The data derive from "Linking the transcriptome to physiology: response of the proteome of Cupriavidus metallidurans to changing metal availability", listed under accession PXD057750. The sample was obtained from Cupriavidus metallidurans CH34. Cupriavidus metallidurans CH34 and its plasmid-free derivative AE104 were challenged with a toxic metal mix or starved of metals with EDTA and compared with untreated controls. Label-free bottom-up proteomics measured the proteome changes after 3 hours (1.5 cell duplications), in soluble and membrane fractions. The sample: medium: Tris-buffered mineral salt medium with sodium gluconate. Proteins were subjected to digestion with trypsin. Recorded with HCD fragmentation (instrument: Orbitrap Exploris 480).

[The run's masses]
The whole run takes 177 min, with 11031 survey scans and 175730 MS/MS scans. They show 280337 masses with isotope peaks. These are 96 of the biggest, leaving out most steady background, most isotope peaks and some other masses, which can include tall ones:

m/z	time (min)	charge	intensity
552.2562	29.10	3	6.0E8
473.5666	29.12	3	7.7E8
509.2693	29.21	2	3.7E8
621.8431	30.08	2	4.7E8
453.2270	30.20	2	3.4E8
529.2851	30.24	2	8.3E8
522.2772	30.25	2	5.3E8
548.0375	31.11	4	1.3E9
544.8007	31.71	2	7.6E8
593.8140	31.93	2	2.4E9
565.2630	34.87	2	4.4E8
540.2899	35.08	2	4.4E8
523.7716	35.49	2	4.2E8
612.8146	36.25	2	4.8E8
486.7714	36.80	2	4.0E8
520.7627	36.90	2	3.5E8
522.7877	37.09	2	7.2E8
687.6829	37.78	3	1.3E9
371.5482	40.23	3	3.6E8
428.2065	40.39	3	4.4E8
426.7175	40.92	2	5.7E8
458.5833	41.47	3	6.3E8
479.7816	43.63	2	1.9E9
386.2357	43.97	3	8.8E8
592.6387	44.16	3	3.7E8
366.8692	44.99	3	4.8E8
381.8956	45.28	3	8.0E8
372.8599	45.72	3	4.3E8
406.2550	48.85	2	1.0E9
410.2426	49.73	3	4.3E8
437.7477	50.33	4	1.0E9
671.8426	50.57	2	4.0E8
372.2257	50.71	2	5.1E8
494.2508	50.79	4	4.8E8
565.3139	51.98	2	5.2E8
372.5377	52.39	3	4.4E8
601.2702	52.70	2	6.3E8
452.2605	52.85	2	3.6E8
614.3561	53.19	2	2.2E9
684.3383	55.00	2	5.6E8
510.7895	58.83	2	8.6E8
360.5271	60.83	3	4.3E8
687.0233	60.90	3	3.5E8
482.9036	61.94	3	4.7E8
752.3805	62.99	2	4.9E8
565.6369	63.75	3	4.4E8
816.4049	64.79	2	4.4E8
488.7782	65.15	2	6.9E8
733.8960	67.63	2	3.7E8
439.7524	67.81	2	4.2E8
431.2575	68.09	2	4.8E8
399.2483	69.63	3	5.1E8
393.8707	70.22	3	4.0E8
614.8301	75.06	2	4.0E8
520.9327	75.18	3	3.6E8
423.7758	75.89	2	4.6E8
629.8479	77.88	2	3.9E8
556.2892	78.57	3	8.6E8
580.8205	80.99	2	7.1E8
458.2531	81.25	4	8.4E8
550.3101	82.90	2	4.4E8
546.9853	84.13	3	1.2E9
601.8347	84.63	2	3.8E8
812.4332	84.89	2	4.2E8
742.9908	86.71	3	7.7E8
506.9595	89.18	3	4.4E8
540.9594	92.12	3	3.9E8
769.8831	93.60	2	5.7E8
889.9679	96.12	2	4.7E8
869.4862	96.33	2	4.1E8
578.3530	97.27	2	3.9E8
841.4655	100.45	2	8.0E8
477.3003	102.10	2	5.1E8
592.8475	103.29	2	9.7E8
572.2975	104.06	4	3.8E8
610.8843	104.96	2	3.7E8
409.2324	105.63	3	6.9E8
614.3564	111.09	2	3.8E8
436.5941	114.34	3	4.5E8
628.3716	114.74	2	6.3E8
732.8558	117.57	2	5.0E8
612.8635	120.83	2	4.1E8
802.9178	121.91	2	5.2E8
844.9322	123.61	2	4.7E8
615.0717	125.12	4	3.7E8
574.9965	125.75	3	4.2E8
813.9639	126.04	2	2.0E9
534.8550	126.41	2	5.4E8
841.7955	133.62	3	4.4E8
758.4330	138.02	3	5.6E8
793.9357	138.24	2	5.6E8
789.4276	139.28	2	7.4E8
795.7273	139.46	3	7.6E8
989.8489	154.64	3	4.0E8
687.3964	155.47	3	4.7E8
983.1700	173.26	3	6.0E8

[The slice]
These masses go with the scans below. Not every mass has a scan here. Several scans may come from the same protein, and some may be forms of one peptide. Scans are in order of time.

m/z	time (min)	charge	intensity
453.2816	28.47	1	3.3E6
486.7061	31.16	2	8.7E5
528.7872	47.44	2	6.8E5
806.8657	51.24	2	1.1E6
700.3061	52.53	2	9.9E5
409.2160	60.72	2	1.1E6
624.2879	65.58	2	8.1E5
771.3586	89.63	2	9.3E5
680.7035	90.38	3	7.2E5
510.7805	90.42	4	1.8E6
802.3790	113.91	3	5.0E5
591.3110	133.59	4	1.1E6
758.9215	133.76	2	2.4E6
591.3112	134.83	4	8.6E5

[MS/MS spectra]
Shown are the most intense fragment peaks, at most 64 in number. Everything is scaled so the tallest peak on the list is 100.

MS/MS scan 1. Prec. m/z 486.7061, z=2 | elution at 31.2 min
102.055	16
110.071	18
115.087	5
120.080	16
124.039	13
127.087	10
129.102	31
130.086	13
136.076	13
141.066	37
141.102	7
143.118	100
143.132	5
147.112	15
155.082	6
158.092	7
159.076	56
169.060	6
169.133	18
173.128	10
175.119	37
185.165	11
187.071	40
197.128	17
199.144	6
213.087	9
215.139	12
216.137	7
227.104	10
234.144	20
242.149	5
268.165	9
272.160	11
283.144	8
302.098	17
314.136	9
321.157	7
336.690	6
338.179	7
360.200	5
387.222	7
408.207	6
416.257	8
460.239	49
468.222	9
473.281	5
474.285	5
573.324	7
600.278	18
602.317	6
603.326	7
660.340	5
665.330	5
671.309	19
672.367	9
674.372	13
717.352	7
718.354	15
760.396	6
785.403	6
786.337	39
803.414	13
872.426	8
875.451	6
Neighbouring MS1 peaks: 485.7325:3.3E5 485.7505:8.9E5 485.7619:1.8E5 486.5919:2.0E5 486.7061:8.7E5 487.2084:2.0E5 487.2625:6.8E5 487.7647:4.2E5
Candidate: GEDADFYR
Certainty: firm, 99%
Peaks accounted for: 159.076: a2, 187.071: b2, 786.337: y6, 175.119: y1, 671.309: y5, 600.278: y4, 302.098: b3, 102.055: Imm-E, 120.080: Imm-F, 136.076: Imm-Y, 468.222: y3-NH3, 321.157: y2-NH3, 158.092: y1-NH3, 338.179: y2, 169.060: b2-H2O

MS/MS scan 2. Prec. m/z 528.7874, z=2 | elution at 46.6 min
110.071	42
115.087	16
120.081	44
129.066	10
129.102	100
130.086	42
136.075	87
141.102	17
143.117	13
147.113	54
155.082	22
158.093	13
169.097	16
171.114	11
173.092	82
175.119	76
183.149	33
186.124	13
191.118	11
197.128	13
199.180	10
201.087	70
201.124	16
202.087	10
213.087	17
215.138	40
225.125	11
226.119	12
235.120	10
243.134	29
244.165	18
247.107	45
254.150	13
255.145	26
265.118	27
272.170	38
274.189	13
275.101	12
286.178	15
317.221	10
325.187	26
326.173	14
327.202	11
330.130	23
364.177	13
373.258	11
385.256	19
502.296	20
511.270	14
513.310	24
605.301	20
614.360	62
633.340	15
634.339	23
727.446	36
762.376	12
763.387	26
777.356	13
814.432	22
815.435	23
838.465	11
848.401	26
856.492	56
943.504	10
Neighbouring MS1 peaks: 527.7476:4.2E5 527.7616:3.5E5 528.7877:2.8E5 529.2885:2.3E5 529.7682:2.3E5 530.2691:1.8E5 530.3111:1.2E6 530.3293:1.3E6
Candidate: AEELTQIPR
Certainty: firm, 99%
Peaks accounted for: 173.092: a2, 175.119: y1, 201.087: b2, 614.360: y5, 856.492: y7, 272.170: y2, 727.446: y6, 255.145: y2-NH3, 513.310: y4, 330.130: b3, 385.256: y3, 158.093: y1-NH3
Probable second peptide in the scan: EYEMEVVR (2+, m/z 527.75): 274.189: y2, 373.258: y3, 502.296: y4, 633.340: y5, 762.376: y6

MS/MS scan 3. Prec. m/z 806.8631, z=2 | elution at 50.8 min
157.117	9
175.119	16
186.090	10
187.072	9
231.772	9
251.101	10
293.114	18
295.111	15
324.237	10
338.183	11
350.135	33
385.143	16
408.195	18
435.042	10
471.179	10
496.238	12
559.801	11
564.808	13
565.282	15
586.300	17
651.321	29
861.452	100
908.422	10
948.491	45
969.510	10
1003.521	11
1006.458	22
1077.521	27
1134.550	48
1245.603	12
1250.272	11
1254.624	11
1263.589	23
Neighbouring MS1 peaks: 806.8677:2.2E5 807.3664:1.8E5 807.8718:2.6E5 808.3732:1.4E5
Candidate: ADYEGESPLGQQYR
Certainty: firm, 99%
Peaks accounted for: 861.452: y7, 1134.550: y10, 948.491: y8, 350.135: b3, 651.321: y5, 1077.521: y9, 1263.589: y11, 293.114: int YE, 175.119: y1, 1245.603: y11-H2O, 338.183: y2, 187.072: b2

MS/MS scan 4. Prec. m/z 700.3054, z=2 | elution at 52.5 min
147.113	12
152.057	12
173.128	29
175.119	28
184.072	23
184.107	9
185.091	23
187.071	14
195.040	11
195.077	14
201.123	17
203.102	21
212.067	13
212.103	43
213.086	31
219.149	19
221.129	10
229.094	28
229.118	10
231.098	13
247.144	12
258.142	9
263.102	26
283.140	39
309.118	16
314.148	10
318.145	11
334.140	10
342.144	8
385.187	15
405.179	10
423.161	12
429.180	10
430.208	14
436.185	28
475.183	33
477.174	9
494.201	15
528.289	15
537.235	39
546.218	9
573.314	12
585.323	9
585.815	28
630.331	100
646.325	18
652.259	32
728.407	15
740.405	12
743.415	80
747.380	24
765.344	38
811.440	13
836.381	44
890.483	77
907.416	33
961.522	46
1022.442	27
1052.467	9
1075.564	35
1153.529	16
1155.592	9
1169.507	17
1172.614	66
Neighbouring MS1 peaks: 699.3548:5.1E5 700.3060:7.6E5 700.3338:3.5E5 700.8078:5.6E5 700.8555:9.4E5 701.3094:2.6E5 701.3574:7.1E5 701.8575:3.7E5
Candidate: ETFDAALDTC[Carbamidomethyl]EK
Certainty: firm, 99%
Peaks accounted for: 836.381: y7, 537.235: y4, 765.344: y6, 475.183: b4-H2O, 907.416: y8, 652.259: y5, 213.086: b2-H2O, 436.185: y3, 1022.442: y9, 203.102: a2, 1169.507: y10, 231.098: b2, 147.113: y1, 334.140: int FDA, 405.179: int FDAA, 546.218: b5-H2O, 258.142: y2-H2O

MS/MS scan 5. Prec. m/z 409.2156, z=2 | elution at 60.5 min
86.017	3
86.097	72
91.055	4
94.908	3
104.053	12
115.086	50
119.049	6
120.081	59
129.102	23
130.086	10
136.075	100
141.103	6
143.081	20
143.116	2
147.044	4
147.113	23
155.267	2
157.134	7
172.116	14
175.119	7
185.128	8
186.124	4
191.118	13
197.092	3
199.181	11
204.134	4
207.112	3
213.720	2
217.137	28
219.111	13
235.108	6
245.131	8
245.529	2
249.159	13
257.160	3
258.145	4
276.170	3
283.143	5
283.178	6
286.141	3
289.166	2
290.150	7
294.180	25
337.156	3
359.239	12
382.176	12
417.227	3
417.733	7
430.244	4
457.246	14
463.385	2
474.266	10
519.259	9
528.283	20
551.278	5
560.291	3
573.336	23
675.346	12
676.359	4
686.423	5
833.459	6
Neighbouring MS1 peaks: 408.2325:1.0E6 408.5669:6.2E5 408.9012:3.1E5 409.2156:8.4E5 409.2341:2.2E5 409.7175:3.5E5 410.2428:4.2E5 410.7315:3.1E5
Candidate: AAFAYFK
Certainty: firm, 99%
Peaks accounted for: 136.075: Imm-Y, 120.081: Imm-F, 115.086: a2, 294.180: y2, 129.102: y1-H2O, 147.113: y1, 528.283: y4, 143.081: b2, 457.246: y3, 219.111: int AF, 191.118: int AF-CO, 382.176: int FAY, 675.346: y5, 130.086: y1-NH3, 290.150: b3, 235.108: int AY, 276.170: y2-H2O, 207.112: int AY-CO

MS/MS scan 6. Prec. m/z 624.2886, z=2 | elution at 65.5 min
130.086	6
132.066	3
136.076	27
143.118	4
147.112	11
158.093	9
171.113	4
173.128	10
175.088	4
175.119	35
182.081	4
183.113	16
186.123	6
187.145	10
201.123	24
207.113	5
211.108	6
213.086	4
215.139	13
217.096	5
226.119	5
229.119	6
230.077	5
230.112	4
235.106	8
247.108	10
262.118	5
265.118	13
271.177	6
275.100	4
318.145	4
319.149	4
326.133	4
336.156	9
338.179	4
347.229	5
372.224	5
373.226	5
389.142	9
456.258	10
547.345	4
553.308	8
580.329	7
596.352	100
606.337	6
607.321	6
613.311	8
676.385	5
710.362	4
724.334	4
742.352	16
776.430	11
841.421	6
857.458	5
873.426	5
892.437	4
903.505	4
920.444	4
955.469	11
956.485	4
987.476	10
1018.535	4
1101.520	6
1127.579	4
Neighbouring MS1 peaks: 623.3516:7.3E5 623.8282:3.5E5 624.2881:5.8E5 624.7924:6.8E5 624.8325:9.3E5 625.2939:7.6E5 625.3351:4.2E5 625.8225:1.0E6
Candidate: EYNVEQFYR
Certainty: firm, 99%
Peaks accounted for: 175.119: y1, 136.076: Imm-Y, 742.352: y5, 265.118: a2, 955.469: y7, 389.142: b3-H2O, 158.093: y1-NH3, 613.311: y4, 841.421: y6, 724.334: y5-H2O, 275.100: b2-H2O, 338.179: y2

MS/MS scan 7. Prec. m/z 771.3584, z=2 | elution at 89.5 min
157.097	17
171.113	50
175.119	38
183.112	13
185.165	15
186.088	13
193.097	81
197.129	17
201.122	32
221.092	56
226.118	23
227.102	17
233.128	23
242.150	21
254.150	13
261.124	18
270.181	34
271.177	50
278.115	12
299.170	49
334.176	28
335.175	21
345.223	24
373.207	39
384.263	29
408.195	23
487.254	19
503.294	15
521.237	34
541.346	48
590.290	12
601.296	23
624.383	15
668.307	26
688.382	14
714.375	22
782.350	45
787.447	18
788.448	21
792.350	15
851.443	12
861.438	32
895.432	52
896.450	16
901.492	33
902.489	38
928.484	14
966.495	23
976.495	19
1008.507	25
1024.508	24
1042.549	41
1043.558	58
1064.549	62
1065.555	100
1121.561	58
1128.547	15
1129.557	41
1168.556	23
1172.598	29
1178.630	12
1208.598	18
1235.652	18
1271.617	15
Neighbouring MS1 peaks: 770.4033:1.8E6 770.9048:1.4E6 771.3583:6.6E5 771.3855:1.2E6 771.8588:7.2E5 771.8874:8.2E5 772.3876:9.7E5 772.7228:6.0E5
Candidate: GTTNC[Carbamidomethyl]LLNFGEGMK
Certainty: good, 90%
Peaks accounted for: 895.432: y8, 782.350: y7, 521.237: y5, 668.307: y6, 1008.507: y9, 1168.556: y10, 335.175: y3, 261.124: y2-NH3
Probable second peptide in the scan: LGAGIYNYM[Oxidation]PVGLR (2+, m/z 770.40): 171.113: b2, 175.119: y1, 242.150: b3, 299.170: b4, 345.223: y3, 541.346: y5, 688.382: y6, 851.443: y7, 1128.547: y9

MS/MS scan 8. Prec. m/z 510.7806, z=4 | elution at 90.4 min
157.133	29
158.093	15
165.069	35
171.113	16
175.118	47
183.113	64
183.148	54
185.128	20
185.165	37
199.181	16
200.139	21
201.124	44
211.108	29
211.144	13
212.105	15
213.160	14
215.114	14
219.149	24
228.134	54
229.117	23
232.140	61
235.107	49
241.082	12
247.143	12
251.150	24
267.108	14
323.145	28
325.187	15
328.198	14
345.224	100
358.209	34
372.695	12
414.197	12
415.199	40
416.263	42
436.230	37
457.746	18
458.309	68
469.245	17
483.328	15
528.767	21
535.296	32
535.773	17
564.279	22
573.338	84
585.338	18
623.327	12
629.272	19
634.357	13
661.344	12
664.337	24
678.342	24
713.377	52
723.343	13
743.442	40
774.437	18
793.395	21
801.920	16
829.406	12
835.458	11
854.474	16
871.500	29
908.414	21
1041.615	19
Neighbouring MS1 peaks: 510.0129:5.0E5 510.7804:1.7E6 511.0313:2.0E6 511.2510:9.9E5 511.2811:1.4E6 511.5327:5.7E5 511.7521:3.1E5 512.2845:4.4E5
Candidate: LNPIHEGTHGIQGLDLLGR
Certainty: firm, 99%
Peaks accounted for: 345.224: y3, 573.338: y5, 458.309: y4, 232.140: y2, 228.134: b2, 175.118: y1, 743.442: y7, 436.230: int HGIQ, 871.500: y8, 211.108: b2-NH3, 200.139: a2, 528.767: b10++, 1041.615: y10, 801.920: y15++, 854.474: y8-NH3, 158.093: y1-NH3, 325.187: b3, 328.198: y3-NH3, 215.114: y2-NH3, 414.197: int QGLD

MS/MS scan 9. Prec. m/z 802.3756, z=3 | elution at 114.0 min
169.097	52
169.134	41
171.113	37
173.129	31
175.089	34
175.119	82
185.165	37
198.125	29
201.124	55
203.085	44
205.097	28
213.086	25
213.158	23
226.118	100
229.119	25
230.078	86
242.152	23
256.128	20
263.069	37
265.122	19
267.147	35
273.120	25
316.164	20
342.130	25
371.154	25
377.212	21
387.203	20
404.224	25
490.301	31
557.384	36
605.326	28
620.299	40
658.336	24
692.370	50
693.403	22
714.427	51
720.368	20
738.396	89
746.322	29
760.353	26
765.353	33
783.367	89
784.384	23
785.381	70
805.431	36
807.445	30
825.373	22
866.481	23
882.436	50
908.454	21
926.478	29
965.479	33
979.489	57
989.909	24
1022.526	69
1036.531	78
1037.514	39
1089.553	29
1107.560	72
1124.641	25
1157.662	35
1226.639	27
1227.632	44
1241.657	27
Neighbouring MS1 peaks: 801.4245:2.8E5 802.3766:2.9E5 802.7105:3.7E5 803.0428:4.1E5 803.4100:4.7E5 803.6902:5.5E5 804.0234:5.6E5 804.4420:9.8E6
Candidate: FFGTMC[Carbamidomethyl]LSEPQAGSSLSDITTR
Certainty: good, 90%
Peaks accounted for: 175.119: y1, 1036.531: y10, 1107.560: y11, 979.489: y9, 692.370: y6, 805.431: y7, 267.147: a2, 490.301: y4, 1089.553: y11-H2O, 605.326: y5, 658.336: y13-NH3++, 377.212: y3

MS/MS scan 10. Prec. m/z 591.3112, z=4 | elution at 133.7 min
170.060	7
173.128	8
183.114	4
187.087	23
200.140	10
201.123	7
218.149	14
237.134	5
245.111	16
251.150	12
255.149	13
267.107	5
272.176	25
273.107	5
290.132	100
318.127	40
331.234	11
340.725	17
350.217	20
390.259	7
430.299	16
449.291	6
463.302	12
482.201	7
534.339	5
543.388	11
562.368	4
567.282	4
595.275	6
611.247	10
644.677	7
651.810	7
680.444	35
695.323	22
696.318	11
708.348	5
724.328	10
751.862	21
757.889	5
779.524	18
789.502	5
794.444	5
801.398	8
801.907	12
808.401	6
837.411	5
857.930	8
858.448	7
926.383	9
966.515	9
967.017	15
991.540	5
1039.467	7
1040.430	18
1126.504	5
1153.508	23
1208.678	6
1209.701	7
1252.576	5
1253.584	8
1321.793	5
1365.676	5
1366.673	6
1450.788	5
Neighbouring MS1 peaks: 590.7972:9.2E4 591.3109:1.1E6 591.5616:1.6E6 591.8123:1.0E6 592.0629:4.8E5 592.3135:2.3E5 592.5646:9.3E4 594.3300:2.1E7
Candidate: MWISAGEHELSDNIVHLVLAK
Certainty: firm, 99%
Peaks accounted for: 290.132: a2, 318.127: b2, 680.444: y6, 350.217: int IVH, 779.524: y7, 340.725: y6++, 430.299: y4, 967.017: y18++ iso1, 218.149: y2, 251.150: int HL, 463.302: int IVHL, 331.234: y3, 543.388: y5, 200.140: y2-H2O, 966.515: y18++, 201.123: y2-NH3, 390.259: y7++, 644.677: y18+++, 1208.678: y11, 267.107: int EH, 794.444: y14++, 1321.793: y12, 237.134: int VH

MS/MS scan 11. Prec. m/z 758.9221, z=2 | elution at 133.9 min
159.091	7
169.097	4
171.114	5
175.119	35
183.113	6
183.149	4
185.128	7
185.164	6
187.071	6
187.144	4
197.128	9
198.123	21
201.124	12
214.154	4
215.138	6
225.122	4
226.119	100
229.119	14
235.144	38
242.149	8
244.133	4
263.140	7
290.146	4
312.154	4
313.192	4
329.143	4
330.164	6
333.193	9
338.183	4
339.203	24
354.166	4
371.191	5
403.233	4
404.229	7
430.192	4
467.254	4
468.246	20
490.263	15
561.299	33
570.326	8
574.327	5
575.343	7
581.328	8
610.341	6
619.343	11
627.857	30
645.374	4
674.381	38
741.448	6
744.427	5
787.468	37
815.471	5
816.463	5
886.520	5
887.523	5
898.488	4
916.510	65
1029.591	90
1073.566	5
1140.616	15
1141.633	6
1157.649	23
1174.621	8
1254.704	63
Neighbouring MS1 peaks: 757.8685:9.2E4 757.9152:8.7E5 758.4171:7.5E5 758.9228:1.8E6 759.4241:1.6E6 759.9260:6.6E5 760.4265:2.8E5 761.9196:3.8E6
Candidate: VYPQLELLASLDR
Certainty: firm, 99%
Peaks accounted for: 226.119: int PQ, 1029.591: y9, 916.510: y8, 1254.704: y11, 674.381: y6, 235.144: a2, 787.468: y7, 175.119: y1, 561.299: y5, 627.857: y11++, 339.203: int PQL, 1157.649: y10, 198.123: int PQ-CO, 468.246: int PQLE, 1140.616: y10-NH3, 490.263: y4, 229.119: int LD, 201.124: int SL, 619.343: y11-NH3++, 570.326: y10-H2O++, 242.149: int QL, 581.328: int PQLEL, 263.140: b2, 185.128: int LA, 183.113: int SL-H2O, 371.191: int QLE, 403.233: y3, 214.154: int QL-CO, 290.146: y2

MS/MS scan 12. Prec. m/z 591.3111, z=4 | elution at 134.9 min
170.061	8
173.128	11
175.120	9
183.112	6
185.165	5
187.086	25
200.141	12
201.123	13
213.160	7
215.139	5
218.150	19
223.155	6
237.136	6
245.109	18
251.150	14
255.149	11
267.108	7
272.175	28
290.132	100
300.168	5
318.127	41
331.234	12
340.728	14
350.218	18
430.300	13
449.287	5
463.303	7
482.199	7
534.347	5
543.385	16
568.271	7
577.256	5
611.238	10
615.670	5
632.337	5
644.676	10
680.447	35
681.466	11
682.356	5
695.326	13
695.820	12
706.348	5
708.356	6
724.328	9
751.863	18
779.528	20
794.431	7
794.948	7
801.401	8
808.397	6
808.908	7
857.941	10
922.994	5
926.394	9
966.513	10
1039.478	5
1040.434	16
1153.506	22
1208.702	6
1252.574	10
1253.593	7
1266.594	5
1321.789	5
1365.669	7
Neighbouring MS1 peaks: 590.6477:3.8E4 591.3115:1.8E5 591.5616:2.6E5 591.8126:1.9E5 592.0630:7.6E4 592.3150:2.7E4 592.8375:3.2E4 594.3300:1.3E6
The same precursor as scan 10. Shared peaks include scan 10's y6, y6++, y7, y11, y12, y14++, y18++ and y18+++.
Candidate: MWISAGEHELSDNIVHLVLAK
Certainty: firm, 99%
Peaks accounted for: 290.132: a2, 318.127: b2, 680.447: y6, 272.175: int WI-CO, 779.528: y7, 218.150: y2, 350.218: int IVH, 543.385: y5, 340.728: y6++, 251.150: int HL, 201.123: y2-NH3, 430.300: y4, 331.234: y3, 200.141: y2-H2O, 966.513: y18++, 644.676: y18+++, 213.160: int IV, 267.108: int EH, 794.431: y14++, 463.303: int IVHL, 1208.702: y11, 237.136: int VH, 223.155: int HL-CO, 615.670: y17+++, 1321.789: y12, 922.994: y17++, 300.168: int WI, 185.165: int IV-CO, 449.287: int VHLV

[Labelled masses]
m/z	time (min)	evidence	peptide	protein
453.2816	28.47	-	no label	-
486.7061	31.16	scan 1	GEDADFYR	Acyl-CoA dehydrogenase (Q1LM95)
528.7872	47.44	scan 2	AEELTQIPR	Acyl-CoA dehydrogenase (Q1LM95)
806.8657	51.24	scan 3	ADYEGESPLGQQYR	Acyl-CoA dehydrogenase (Q1LM95)
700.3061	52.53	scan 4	ETFDAALDTC[Carbamidomethyl]EK	Acyl-CoA dehydrogenase (Q1LM95)
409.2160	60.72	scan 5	AAFAYFK	Acyl-CoA dehydrogenase (Q1LM95)
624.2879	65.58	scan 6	EYNVEQFYR	Acyl-CoA dehydrogenase (Q1LM95)
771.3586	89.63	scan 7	GTTNC[Carbamidomethyl]LLNFGEGMK	Acyl-CoA dehydrogenase (Q1LM95)
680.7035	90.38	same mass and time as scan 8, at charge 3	LNPIHEGTHGIQGLDLLGR	Acyl-CoA dehydrogenase (Q1LM95)
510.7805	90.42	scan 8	LNPIHEGTHGIQGLDLLGR	Acyl-CoA dehydrogenase (Q1LM95)
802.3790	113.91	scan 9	FFGTMC[Carbamidomethyl]LSEPQAGSSLSDITTR	Acyl-CoA dehydrogenase (Q1LM95)
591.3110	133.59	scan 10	MWISAGEHELSDNIVHLVLAK	Acyl-CoA dehydrogenase (Q1LM95)
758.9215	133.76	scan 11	VYPQLELLASLDR	Acyl-CoA dehydrogenase (Q1LM95)
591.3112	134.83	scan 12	MWISAGEHELSDNIVHLVLAK	Acyl-CoA dehydrogenase (Q1LM95)

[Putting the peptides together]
- Scans 1, 2, 3, 4, 5, 6, 7, 8, 9, 10, 11 and 12: 11 peptides of Acyl-CoA dehydrogenase (Rmet_1852, Q1LM95). These scans cover residues 20-28, 35-46, 110-116, 157-192, 198-218, 268-281, 445-453, 457-475, 573-580 and 597-609 of its 619 residues.